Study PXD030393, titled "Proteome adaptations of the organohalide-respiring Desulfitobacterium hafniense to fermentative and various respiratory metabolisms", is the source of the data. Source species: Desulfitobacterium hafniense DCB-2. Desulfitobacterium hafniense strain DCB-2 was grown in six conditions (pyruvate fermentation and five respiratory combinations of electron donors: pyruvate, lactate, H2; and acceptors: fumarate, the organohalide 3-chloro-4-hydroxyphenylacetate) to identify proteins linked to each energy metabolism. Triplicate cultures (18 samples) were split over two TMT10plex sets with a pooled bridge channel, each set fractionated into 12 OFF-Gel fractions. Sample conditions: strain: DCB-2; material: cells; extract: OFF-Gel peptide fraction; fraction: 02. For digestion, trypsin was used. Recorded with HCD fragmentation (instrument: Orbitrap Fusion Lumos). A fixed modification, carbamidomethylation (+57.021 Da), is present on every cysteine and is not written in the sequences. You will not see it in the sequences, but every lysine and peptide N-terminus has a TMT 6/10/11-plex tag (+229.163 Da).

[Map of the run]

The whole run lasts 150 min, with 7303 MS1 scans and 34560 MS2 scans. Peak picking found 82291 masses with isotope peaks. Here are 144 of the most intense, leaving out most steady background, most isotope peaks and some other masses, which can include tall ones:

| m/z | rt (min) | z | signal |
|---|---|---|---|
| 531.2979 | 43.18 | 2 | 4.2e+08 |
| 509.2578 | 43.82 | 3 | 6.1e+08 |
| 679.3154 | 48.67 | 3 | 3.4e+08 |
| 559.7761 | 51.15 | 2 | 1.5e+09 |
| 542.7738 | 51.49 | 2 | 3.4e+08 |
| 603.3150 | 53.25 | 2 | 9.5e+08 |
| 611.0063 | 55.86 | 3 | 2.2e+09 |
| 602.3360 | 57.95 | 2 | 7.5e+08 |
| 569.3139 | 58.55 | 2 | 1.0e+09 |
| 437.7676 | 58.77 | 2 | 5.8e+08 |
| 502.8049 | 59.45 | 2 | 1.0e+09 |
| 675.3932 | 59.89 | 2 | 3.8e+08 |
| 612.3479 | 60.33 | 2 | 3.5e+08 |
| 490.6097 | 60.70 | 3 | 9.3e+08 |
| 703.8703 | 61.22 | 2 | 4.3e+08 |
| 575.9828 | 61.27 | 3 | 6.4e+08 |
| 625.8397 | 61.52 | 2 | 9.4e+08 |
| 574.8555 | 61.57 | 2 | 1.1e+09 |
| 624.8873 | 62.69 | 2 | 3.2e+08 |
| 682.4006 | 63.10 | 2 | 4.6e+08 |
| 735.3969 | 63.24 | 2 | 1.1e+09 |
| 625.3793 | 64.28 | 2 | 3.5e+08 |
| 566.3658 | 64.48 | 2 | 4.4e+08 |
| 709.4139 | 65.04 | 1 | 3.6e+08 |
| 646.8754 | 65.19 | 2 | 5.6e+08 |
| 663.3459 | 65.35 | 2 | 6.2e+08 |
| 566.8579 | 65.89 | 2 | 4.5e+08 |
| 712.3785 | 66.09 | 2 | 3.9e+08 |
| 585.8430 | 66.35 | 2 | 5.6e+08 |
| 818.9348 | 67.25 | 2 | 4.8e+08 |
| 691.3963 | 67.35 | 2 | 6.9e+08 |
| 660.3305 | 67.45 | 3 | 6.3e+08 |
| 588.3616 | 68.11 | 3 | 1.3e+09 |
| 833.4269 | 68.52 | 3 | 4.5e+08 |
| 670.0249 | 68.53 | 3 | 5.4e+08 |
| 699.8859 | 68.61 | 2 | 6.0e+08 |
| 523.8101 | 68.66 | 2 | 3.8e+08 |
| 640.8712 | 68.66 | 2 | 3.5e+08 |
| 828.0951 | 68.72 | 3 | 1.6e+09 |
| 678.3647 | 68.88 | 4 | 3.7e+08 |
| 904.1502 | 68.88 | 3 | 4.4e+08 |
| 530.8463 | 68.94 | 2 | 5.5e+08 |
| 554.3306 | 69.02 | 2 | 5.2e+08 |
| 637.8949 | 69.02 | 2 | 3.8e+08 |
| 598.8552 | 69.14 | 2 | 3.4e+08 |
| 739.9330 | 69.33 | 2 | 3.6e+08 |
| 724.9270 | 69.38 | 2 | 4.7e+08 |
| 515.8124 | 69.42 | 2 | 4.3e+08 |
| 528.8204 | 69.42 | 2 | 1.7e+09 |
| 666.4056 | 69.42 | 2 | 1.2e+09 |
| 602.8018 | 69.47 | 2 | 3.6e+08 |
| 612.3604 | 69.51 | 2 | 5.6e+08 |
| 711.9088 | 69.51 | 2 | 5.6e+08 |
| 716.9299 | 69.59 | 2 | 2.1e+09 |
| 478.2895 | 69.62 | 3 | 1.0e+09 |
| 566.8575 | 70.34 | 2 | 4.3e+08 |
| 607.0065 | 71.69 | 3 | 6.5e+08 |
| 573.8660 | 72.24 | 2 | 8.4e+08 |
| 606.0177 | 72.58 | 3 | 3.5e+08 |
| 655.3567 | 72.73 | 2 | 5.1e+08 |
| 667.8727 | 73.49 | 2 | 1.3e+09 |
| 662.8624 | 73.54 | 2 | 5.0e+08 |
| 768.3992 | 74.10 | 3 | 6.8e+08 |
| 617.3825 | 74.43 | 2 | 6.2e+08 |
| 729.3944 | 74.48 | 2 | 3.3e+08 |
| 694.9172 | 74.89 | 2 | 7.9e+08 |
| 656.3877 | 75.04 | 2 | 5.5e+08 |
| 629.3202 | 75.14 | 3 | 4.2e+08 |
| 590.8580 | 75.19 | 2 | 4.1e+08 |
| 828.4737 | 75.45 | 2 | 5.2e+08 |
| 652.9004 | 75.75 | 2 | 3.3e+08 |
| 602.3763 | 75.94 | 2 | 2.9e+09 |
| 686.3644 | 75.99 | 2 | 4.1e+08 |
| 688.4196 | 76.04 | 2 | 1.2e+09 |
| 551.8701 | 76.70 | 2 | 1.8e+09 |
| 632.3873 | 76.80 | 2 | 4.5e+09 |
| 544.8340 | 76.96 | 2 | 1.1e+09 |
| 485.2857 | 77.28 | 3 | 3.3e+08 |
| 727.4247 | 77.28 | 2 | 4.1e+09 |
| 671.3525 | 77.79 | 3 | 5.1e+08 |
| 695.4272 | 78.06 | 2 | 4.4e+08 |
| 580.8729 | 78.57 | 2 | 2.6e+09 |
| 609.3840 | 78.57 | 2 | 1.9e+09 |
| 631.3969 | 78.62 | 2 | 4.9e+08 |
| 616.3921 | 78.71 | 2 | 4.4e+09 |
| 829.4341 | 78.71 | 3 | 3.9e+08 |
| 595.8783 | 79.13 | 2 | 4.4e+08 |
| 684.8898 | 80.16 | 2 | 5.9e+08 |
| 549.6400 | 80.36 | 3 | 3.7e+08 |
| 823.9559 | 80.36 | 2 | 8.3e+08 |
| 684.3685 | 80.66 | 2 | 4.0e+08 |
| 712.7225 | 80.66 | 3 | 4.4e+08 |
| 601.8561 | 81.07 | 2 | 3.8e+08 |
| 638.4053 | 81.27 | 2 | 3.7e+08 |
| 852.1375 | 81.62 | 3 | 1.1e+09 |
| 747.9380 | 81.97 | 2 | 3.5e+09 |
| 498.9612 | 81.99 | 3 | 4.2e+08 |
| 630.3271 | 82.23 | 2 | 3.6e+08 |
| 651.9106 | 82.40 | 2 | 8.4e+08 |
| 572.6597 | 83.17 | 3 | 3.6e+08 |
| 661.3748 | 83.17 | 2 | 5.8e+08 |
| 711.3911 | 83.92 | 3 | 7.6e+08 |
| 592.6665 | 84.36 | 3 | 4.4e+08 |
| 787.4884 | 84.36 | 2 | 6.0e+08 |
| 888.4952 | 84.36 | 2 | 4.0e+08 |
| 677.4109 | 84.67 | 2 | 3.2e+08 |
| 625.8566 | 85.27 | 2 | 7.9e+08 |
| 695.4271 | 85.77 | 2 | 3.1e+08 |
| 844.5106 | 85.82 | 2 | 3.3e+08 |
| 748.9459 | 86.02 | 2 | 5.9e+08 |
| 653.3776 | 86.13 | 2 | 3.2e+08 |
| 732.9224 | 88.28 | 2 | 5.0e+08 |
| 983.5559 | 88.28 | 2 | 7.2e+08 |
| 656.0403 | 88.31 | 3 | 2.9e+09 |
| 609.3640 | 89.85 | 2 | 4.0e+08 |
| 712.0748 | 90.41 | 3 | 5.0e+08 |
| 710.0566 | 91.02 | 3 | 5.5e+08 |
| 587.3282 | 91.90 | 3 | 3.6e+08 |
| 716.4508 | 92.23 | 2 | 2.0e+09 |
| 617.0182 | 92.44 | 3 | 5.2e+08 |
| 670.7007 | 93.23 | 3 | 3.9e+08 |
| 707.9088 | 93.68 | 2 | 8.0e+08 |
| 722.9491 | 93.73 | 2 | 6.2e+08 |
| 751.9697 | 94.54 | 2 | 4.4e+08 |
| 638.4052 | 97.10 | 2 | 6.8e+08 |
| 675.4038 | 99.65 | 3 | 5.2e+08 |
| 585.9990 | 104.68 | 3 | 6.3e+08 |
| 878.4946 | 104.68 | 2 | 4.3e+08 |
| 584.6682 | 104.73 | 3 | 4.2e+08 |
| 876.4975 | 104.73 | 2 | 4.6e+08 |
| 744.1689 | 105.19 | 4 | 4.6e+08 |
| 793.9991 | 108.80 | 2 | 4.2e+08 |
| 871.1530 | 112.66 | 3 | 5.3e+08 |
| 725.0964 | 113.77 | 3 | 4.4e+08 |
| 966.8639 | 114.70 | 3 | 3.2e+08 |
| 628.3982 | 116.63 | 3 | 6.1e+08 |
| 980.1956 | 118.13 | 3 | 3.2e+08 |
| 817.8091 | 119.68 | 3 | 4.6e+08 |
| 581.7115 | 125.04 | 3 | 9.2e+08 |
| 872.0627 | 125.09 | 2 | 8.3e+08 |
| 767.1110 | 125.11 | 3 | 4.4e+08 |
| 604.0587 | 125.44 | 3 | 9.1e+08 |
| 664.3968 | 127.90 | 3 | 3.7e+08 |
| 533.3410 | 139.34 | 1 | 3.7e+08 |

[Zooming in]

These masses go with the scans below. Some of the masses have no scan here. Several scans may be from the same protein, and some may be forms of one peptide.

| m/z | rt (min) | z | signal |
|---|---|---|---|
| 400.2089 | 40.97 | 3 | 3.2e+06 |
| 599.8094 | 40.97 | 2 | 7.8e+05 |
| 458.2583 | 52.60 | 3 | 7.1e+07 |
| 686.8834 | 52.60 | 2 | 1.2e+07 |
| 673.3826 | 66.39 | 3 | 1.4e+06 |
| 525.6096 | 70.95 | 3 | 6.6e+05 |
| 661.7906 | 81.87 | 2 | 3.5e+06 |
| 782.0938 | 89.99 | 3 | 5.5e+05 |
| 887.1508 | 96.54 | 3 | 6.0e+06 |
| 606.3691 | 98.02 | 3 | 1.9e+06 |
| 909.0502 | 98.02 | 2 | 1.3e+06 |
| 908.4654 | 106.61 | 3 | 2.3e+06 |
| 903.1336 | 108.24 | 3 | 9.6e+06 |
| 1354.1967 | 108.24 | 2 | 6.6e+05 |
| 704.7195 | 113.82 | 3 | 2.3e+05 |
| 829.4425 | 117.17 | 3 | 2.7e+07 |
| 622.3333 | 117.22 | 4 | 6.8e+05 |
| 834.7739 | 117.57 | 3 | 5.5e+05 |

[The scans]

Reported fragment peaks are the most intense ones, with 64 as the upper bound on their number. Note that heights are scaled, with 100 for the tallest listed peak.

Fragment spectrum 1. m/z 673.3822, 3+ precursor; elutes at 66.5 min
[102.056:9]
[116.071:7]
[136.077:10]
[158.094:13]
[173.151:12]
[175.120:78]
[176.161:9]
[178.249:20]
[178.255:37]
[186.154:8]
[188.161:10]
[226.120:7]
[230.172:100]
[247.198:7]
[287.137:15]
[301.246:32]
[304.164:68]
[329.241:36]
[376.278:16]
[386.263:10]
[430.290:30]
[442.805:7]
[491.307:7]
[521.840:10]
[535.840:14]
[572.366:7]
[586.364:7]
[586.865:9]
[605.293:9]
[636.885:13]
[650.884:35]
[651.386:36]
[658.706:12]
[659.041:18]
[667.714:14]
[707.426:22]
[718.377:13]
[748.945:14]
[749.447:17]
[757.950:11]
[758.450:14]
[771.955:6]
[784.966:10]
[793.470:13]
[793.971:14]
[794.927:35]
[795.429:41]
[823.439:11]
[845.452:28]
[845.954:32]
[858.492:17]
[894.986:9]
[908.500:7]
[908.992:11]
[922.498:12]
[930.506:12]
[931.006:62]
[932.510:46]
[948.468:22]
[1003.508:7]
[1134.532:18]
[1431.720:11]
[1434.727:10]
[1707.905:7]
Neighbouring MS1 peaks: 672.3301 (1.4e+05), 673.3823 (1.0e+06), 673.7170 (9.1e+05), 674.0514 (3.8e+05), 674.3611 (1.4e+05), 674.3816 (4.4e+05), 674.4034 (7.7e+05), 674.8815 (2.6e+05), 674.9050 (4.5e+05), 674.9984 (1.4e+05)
Proposed peptide: VTPKGETELTAEER - 99%
What each peak is: tag ion 230.17 | y1 175.12 | y2 304.16 | y12++ isotope 795.43 | b8++ isotope 651.39 | b1 329.24 | y12++ 794.93 | b8++ 650.88 | y13++ isotope 845.95 | a1 301.25 | b2 430.29 | y13++ 845.45 | y8 948.47 | b9++ 707.43 | y10 1134.53 | b10-H2O++ isotope 749.45 | y2-NH3 287.14 | b11++ isotope 793.97 | b10-H2O++ 748.95 | b10++ isotope 758.45 | b6++ 535.84 | y1-NH3 158.09 | y6 718.38 | b11++ 793.47 | b10++ 757.95 | imm E 102.06 | y5 605.29 | b7++ isotope 586.87 | b7++ 586.36 | b4++ 442.81

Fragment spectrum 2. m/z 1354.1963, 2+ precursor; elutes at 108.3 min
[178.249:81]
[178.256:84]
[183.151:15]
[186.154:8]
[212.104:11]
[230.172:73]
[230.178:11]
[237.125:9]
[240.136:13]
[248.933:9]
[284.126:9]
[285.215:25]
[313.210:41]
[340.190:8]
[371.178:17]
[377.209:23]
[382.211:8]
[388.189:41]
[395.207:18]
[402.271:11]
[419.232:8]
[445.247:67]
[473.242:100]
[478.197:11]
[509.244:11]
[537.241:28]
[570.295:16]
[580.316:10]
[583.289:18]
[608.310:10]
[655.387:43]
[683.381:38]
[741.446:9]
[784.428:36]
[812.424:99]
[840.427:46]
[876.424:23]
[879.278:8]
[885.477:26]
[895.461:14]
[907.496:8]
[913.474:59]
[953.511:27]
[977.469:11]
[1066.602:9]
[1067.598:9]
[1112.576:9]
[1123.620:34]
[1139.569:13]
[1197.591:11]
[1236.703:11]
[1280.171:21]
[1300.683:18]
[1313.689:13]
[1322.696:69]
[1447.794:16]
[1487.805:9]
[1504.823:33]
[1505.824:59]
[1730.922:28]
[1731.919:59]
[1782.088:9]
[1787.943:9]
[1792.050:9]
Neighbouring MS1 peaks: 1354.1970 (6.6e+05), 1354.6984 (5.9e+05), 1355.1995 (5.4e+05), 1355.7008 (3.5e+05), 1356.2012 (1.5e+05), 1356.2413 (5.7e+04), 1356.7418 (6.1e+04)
Proposed peptide: M[Oxidation]CPIETPEGPNIGLIGSLSTYGR - 99%
What each peak is: b2-CH4SO 473.24 | b5-CH4SO 812.42 | tag ion 230.17 | b6-CH4SO 913.47 | y15 isotope 1505.82 | y8 840.43 | b4-CH4SO 683.38 | y11 1123.62 | y15 1504.82 | b2 537.24 | y17 1730.92 | y9 953.51 | b5 876.42 | b1 377.21 | y5 583.29 | y3 395.21 | int CPI 371.18 | b3-CH4SO 570.30 | y14 1447.79 | b8-CH4SO 1139.57 | a2 509.24 | b6 977.47 | y12 1236.70 | int PEGPNI 608.31 | y10 isotope 1067.60 | y15-NH3 1487.81 | int PEG 284.13 | y10 1066.60 | int GPNI 382.21 | int PIE 340.19

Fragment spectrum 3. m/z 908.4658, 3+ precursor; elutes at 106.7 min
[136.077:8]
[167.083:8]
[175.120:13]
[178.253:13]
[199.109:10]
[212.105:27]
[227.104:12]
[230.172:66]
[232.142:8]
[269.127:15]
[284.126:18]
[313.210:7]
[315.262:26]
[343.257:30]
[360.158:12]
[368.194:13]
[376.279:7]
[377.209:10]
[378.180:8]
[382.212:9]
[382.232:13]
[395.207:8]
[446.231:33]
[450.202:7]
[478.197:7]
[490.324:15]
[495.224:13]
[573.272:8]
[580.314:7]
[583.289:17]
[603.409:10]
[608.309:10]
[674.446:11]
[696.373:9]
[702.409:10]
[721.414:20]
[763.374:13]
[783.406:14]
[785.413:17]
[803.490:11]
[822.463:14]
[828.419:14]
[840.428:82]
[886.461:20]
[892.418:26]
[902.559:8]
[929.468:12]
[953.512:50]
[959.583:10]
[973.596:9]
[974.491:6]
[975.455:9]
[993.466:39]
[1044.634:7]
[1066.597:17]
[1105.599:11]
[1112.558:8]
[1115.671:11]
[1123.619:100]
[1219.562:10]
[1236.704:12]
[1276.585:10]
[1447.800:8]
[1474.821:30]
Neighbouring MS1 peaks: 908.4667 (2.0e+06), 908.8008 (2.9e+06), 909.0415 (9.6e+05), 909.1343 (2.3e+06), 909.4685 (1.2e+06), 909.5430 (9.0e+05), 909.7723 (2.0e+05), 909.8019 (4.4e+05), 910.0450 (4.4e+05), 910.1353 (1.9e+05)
Compared with scan 2, the neutral mass is about 16.00 Da heavier. Shared peaks include scan 2's y3, y5, y8, y9, y10, y11, y12 and y14. Shifted by that mass: that scan's b5 to 892.42, b6 to 993.47.
Proposed peptide: M[Oxidation]CP[Oxidation]IETPEGPNIGLIGSLSTYGR - 75%; alternatively another sequence or form - 25%
What each peak is: y11 1123.62 | y8 840.43 | tag ion 230.17 | y9 953.51 | b6 993.47 | int PN 212.11 | b5 892.42 | int PEG 284.13 | y5 583.29 | y10 1066.60 | int GPN 269.13 | b5-CH4SO 828.42 | y7 783.41 | b4 763.37 | y1 175.12 | int PEGPN 495.22 | int PE 227.10 | b6-CH4SO 929.47 | y12 1236.70 | y11-H2O 1105.60 | int PEGPNI 608.31 | int TP 199.11 | b1 377.21 | b8 1219.56 | b9 1276.59 | y6 696.37 | int GPNI 382.21 | b6-H2O 975.46 | y3-NH3 378.18 | y2 232.14 | y14 1447.80 | y3 395.21 | imm Y 136.08

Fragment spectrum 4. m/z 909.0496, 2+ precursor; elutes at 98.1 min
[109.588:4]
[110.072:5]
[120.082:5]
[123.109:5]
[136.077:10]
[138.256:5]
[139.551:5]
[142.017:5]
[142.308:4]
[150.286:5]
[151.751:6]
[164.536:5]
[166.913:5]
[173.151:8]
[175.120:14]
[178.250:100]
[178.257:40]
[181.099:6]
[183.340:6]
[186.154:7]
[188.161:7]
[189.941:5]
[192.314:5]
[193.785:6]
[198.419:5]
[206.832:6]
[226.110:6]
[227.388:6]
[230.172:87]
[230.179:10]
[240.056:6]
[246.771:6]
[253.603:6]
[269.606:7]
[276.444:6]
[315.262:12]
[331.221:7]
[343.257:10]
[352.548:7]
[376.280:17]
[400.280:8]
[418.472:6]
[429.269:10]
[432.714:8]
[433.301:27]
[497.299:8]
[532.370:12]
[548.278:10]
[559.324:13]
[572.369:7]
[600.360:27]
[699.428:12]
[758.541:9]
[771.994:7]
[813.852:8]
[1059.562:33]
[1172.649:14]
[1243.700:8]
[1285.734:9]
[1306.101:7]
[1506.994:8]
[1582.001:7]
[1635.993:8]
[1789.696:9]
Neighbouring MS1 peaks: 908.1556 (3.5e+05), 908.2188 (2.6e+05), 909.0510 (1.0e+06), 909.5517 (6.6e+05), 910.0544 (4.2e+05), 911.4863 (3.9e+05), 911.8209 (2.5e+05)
Proposed peptide: IGAEVSTGDILVGK - 99%
What each peak is: tag ion 230.17 | b9 1059.56 | b4 600.36 | y2 433.30 | y1 376.28 | b10 1172.65 | b5 699.43 | y3 532.37 | a1 315.26 | b1 343.26 | y5 758.54 | b11 1285.73 | b2 400.28 | a4 572.37

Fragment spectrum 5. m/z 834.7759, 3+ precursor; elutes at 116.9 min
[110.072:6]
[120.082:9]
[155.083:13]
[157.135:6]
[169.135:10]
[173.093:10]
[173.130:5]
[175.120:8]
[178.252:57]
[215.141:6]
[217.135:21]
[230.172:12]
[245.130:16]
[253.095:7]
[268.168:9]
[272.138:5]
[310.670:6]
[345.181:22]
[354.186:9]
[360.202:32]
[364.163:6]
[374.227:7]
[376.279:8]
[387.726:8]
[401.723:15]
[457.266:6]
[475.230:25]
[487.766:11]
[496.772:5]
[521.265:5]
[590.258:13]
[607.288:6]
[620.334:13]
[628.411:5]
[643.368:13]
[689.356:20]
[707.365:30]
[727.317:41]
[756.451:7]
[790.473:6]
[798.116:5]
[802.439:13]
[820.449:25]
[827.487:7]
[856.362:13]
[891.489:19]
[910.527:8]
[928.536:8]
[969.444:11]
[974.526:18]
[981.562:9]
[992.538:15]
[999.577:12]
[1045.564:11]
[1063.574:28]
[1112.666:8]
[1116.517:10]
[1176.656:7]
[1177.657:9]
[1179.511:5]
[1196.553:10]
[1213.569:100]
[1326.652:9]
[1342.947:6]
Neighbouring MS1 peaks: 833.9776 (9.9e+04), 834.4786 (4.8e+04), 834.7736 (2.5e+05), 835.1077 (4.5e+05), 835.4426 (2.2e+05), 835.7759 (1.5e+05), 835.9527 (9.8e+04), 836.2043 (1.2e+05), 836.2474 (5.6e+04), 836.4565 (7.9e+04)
Proposed peptide: QM[Dioxidation]VSIATALIPFLEHDDANR - 90%
What each peak is: y10 1213.57 | y6 727.32 | y3 360.20 | b4 707.37 | b8 1063.57 | b5 820.45 | y4 475.23 | int PF-CO 217.14 | b4-H2O 689.36 | b6 891.49 | b7-H2O 974.53 | int PF 245.13 | b7 992.54 | y7 856.36 | y5 590.26 | b3 620.33 | int AT-H2O 155.08 | b5-H2O 802.44 | tag ion 230.17 | b8-H2O 1045.56 | y8 969.44 | y9 1116.52 | y10-NH3 1196.55 | int AT 173.09 | b9 isotope 1177.66 | y11 1326.65 | imm F 120.08 | y1 175.12 | b9 1176.66 | int HD 253.10 | imm H 110.07 | y6++ 364.16 | y10++ 607.29 | b2 521.27 | y2-NH3 272.14

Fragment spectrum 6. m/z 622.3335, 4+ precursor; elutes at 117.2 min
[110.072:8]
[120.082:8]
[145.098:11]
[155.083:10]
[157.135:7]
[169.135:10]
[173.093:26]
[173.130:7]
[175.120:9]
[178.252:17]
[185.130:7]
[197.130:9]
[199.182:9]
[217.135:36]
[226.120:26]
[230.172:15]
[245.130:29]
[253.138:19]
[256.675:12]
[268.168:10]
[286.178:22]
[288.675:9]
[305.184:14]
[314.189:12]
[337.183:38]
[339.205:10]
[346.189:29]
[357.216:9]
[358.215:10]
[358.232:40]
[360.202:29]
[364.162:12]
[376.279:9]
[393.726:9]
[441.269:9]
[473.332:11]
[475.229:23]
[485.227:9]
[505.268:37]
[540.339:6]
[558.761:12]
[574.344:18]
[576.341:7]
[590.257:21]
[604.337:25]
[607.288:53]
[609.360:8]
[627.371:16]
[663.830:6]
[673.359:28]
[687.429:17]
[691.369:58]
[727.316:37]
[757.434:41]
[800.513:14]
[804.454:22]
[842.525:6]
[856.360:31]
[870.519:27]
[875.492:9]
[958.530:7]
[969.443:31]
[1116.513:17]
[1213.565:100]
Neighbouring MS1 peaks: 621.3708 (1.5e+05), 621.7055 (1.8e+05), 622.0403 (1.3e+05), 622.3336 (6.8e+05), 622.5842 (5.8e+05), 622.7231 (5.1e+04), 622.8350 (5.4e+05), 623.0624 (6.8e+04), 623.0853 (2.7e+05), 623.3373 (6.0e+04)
Compared with scan 5, this peptide measures about 16.00 Da lighter. Shared peaks include scan 5's y5, y6, y6++, y7, y8, y9, y10 and y10++. Shifted by that mass: scan 5's b2 to 505.27, b3 to 604.34, b4 to 691.37, b5 to 804.45, b6 to 875.49.
Proposed peptide: QM[Oxidation]VSIATALIPFLEHDDANR - 99%
What each peak is: y10 1213.57 | b4 691.37 | y10++ 607.29 | b1 358.23 | y6 727.32 | b2 505.27 | int PF-CO 217.14 | y7 856.36 | y8 969.44 | int PF 245.13 | y3 360.20 | b4-H2O 673.36 | int AT 173.09 | b3 604.34 | y4 475.23 | b5 804.45 | int IAT 286.18 | y5 590.26 | y9 1116.51 | b4-CH4SO 627.37 | tag ion 230.17 | y6++ 364.16 | y9++ 558.76 | int AT-CO 145.10 | int IAT-H2O 268.17 | int IPF 358.22 | int AT-H2O 155.08 | y8++ 485.23 | int IATA 357.22 | b6 875.49 | y1 175.12 | b2-CH4SO 441.27 | imm H 110.07 | imm F 120.08 | a3 576.34 | b7-H2O 958.53 | int IA 185.13 | int IA-CO 157.14 | y11++ 663.83 | b3-CH4SO 540.34

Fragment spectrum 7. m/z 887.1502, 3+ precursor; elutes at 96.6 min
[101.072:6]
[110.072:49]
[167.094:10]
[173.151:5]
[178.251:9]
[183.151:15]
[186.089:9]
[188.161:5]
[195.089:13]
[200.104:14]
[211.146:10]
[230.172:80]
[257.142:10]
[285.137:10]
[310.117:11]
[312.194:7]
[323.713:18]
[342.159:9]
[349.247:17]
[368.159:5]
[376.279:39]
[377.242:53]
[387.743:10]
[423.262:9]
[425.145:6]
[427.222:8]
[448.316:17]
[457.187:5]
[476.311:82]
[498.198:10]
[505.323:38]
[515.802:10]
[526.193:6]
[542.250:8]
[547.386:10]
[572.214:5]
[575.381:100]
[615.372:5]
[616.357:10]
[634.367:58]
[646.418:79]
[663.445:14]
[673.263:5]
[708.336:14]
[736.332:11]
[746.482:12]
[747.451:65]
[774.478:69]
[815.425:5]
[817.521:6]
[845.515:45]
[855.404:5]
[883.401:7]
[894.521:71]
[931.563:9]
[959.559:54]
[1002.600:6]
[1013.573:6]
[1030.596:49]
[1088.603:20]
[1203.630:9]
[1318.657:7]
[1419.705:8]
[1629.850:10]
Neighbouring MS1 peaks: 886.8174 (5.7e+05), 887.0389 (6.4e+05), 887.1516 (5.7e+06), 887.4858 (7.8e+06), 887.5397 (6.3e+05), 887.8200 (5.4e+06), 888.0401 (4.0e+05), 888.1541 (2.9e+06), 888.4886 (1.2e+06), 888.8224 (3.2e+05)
Proposed peptide: FVVAQANAPLTDDGHFIEEK - 99%
What each peak is: b3 575.38 | b2 476.31 | tag ion 230.17 | b4 646.42 | y5 894.52 | b5 774.48 | y4 747.45 | y3 634.37 | b7 959.56 | b1 377.24 | imm H 110.07 | b8 1030.60 | b6 845.52 | y1 376.28 | y2 505.32 | y7 1088.60 | a1 349.25 | a2 448.32 | int PL-CO 183.15 | int AQ 200.10 | int GH 195.09 | a5 746.48 | int DGH 310.12 | int PL 211.15 | y12 1629.85 | a3 547.39 | int GH-CO 167.09 | y3-H2O 616.36 | int HF-CO 257.14 | int HF 285.14 | int GHF 342.16 | int AN 186.09 | a7 931.56 | y8 1203.63 | int PLTD 427.22 | y10 1419.71 | int PLTDD 542.25 | y9 1318.66 | int PLT 312.19 | a8 1002.60 | imm Q 101.07 | b8-NH3 1013.57 | a6 817.52 | int DDGH 425.15 | int DGHF 457.19 | y12++ 815.43

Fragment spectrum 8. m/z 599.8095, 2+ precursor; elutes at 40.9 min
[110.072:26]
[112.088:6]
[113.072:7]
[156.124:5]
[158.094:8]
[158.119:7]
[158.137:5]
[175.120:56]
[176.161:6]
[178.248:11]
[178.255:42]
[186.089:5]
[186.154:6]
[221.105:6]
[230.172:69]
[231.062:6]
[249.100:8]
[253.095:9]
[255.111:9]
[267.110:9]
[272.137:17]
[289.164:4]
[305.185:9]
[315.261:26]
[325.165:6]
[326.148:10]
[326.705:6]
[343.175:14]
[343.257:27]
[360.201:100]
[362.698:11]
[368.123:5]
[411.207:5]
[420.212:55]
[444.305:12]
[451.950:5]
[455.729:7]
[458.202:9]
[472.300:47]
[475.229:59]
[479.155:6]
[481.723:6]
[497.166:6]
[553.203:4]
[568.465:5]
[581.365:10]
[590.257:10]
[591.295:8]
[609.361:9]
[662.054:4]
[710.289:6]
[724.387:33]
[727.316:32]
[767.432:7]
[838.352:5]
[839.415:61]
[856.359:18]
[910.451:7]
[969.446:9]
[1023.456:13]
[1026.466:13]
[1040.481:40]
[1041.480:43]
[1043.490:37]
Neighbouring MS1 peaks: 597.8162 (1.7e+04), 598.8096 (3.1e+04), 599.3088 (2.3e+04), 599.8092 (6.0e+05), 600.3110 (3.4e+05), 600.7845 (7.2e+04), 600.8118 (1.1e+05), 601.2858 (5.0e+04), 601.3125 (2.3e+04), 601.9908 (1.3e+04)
Against scan 6, this peptide measures about 1287.70 Da lighter. Recurring here: that scan's y1, y3, y4, y5, y6 and y7.
Proposed peptide: LEHDDANR - 99%
What each peak is: y3 360.20 | tag ion 230.17 | b5 839.42 | y4 475.23 | y1 175.12 | b5++ 420.21 | b2 472.30 | b4 724.39 | y6 727.32 | b1 343.26 | imm H 110.07 | a1 315.26 | y7 856.36 | y2-NH3 272.14 | y3-NH3 343.18 | a2 444.31 | b4++ 362.70 | y5 590.26 | a3 581.37 | b3 609.36 | int HD 253.10 | y4-NH3 458.20 | int EH 267.11 | y1-NH3 158.09 | int EH-H2O 249.10 | p-NH3++ 591.30 | b6++ 455.73 | b6 910.45 | y6-NH3 710.29 | imm R-NH3 112.09 | int DD 231.06 | int EHDD 497.17 | int AN 186.09 | int HDD 368.12 | y7-H2O 838.35 | b5-H2O++ 411.21 | y2 289.16

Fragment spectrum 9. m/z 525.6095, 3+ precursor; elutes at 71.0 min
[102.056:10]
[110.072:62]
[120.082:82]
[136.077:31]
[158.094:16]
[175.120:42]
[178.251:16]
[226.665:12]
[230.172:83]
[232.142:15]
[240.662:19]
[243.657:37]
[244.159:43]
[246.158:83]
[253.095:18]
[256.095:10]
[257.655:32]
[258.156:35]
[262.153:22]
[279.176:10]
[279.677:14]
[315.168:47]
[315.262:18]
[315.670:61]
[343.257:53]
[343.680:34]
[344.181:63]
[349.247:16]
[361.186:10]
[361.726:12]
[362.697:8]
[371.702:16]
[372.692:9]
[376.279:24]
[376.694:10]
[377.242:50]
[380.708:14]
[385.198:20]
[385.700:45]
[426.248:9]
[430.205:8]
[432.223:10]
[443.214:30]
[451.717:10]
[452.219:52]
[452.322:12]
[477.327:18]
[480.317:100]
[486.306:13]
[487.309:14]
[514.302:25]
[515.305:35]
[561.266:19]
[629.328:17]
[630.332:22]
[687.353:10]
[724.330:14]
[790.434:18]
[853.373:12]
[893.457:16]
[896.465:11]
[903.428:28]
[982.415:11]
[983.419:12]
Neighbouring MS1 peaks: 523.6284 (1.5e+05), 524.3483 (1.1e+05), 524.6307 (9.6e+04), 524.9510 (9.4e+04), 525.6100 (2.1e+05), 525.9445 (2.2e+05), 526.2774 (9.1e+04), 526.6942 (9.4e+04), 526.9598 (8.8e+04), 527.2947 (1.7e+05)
Proposed peptide: IHIEEYEADAR - 99%
What each peak is: b2 480.32 | tag ion 230.17 | y2 246.16 | imm H 110.07 | b1 343.26 | y1 175.12 | imm Y 136.08 | b2++ 240.66 | y5 561.27 | a1 315.26 | y1-NH3 158.09 | y6 724.33 | y7 853.37 | a2 452.32 | b4++ 361.73 | y8 isotope 983.42 | y8 982.42 | y4 432.22 | y3 361.19 | imm E 102.06 | b5++ 426.25

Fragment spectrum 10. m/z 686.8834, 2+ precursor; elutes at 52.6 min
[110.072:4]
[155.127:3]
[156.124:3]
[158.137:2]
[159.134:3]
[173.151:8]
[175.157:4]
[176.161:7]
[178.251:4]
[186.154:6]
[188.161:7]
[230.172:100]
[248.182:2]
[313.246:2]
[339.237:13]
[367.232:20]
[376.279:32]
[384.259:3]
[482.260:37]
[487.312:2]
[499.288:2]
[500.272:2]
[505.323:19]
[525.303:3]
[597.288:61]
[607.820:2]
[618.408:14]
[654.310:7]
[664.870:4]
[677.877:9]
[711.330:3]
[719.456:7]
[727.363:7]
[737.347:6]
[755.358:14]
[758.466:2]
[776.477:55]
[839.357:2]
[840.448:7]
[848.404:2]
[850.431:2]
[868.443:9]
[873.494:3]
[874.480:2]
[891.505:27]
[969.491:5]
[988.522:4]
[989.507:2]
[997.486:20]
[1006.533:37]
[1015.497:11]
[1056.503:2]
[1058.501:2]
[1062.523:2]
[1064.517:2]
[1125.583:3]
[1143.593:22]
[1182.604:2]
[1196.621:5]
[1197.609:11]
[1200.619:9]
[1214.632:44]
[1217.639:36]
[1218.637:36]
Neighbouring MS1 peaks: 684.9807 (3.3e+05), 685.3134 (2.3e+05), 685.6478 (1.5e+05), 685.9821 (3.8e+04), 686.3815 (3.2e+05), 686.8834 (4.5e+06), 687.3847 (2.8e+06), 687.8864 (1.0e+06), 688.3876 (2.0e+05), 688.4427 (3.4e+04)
Proposed peptide: HDDGTLEK - 99%
What each peak is: tag ion 230.17 | b3 597.29 | y5 776.48 | y7 1006.53 | b2 482.26 | y1 376.28 | y6 891.51 | b1 367.23 | b7 997.49 | y2 505.32 | y3 618.41 | b5 755.36 | a1 339.24 | b6 868.44 | p-H2O++ 677.88 | a5 727.36 | b4 654.31 | a6 840.45 | y4 719.46 | b5-H2O 737.35 | a7 969.49 | y7-H2O 988.52 | imm H 110.07 | y6-H2O 873.49 | y2-H2O 487.31 | y5-H2O 758.47 | b6-H2O 850.43 | y7-NH3 989.51 | y6-NH3 874.48

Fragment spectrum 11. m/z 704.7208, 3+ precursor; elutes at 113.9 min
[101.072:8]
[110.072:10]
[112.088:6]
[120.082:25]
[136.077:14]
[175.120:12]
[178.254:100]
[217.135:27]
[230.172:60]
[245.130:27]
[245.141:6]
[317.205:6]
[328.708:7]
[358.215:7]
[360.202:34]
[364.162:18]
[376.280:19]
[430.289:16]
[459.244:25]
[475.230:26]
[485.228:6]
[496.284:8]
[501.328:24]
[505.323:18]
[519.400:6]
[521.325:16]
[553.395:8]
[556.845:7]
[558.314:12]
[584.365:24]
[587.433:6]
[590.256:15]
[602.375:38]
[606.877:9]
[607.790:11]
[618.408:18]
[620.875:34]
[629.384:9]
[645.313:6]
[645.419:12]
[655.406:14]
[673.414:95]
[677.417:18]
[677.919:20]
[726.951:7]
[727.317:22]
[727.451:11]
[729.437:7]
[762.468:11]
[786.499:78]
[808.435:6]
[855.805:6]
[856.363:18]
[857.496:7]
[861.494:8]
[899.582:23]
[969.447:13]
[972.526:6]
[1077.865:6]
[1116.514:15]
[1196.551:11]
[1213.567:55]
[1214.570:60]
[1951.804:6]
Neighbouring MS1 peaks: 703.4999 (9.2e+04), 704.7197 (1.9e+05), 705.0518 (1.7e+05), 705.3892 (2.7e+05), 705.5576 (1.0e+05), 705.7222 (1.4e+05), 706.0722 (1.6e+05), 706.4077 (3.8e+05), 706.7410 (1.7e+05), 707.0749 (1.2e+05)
Relative to scan 8, the neutral mass is about 913.54 Da heavier. The peaks in common include scan 8's y1, y3, y4, y5, y6 and y7.
Proposed peptide: SIATALIPFLEHDDANR - 99%
What each peak is: b5 673.41 | b6 786.50 | y10 isotope 1214.57 | tag ion 230.17 | y10 1213.57 | b4 602.38 | y3 360.20 | int PF-CO 217.14 | int PF 245.13 | y4 475.23 | imm F 120.08 | b4-H2O 584.37 | b3 501.33 | b7 899.58 | y6 727.32 | y7 856.36 | y6++ 364.16 | b2 430.29 | y5 590.26 | y9 1116.51 | b5-H2O 655.41 | y8 969.45 | y1 175.12 | a5 645.42 | y10-NH3 1196.55 | imm H 110.07 | int IPF 358.22 | y8++ 485.23 | b1 317.21 | imm R-NH3 112.09

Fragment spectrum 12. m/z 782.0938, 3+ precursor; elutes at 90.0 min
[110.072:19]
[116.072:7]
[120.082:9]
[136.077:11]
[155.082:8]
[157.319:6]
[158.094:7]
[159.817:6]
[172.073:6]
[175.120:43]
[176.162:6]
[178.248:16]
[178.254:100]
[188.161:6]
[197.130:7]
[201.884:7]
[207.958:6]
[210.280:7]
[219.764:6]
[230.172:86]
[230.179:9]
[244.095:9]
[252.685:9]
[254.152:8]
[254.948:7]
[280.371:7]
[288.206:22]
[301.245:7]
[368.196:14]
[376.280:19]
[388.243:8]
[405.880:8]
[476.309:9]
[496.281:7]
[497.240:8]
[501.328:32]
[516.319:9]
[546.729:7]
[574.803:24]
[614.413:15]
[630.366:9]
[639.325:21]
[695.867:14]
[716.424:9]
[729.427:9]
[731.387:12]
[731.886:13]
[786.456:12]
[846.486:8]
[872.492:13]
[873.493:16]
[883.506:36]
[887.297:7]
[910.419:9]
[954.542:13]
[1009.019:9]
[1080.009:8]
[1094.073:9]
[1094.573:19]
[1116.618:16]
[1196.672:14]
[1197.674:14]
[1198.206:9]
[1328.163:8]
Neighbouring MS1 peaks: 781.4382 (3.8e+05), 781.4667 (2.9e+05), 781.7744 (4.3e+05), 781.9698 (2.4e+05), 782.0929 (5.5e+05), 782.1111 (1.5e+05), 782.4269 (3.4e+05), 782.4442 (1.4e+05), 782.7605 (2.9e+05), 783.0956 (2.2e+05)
Proposed peptide: VFTRENGDELAPGVNELVR - 99%
What each peak is: tag ion 230.17 | y1 175.12 | y8 883.51 | b8++ 574.80 | b9++ 639.33 | b10++ 695.87 | y11 isotope 1197.67 | int PGVN 368.20 | y11 1196.67 | y9 954.54 | b11++ isotope 731.89 | b11++ 731.39 | y7 786.46 | imm F 120.08 | y6 729.43 | b2 476.31 | y4 516.32 | y5 630.37 | int PGVNE 497.24 | int PGV 254.15 | y1-NH3 158.09 | a1 301.25

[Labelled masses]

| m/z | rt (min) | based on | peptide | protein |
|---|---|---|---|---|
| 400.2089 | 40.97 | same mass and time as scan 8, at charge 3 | LEHDDANR | rpoB |
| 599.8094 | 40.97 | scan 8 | LEHDDANR | rpoB |
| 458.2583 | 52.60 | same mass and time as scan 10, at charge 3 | HDDGTLEK | rpoB |
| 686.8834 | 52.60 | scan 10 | HDDGTLEK | rpoB |
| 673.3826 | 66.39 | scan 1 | VTPKGETELTAEER | rpoB |
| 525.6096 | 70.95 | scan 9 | IHIEEYEADAR | rpoB |
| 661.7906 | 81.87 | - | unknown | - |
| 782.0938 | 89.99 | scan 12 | VFTRENGDELAPGVNELVR | rpoB |
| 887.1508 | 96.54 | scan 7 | FVVAQANAPLTDDGHFIEEK | rpoB |
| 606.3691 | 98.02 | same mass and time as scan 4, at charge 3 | IGAEVSTGDILVGK | rpoB |
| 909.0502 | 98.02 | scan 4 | IGAEVSTGDILVGK | rpoB |
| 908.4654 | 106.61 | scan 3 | M[Oxidation]CP[Oxidation]IETPEGPNIGLIGSLSTYGR (uncertain) | rpoB, if the peptide is right |
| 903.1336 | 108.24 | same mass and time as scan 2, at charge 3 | M[Oxidation]CPIETPEGPNIGLIGSLSTYGR | rpoB |
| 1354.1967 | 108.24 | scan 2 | M[Oxidation]CPIETPEGPNIGLIGSLSTYGR | rpoB |
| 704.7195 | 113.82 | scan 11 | SIATALIPFLEHDDANR | rpoB |
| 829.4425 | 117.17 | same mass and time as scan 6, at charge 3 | QM[Oxidation]VSIATALIPFLEHDDANR | rpoB |
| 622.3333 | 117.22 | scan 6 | QM[Oxidation]VSIATALIPFLEHDDANR | rpoB |
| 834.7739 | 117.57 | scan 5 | QM[Dioxidation]VSIATALIPFLEHDDANR | rpoB |

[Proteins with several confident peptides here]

- Scans 1, 2, 4, 5, 6, 7, 8, 9, 10, 11 and 12: 10 peptides of DNA-directed RNA polymerase subunit beta (rpoB, B8G1V8). These scans cover residues 426-448, 482-501, 527-546, 604-611, 692-702, 734-761 and 794-812 of its 1115 residues. Scan 3 may belong here too.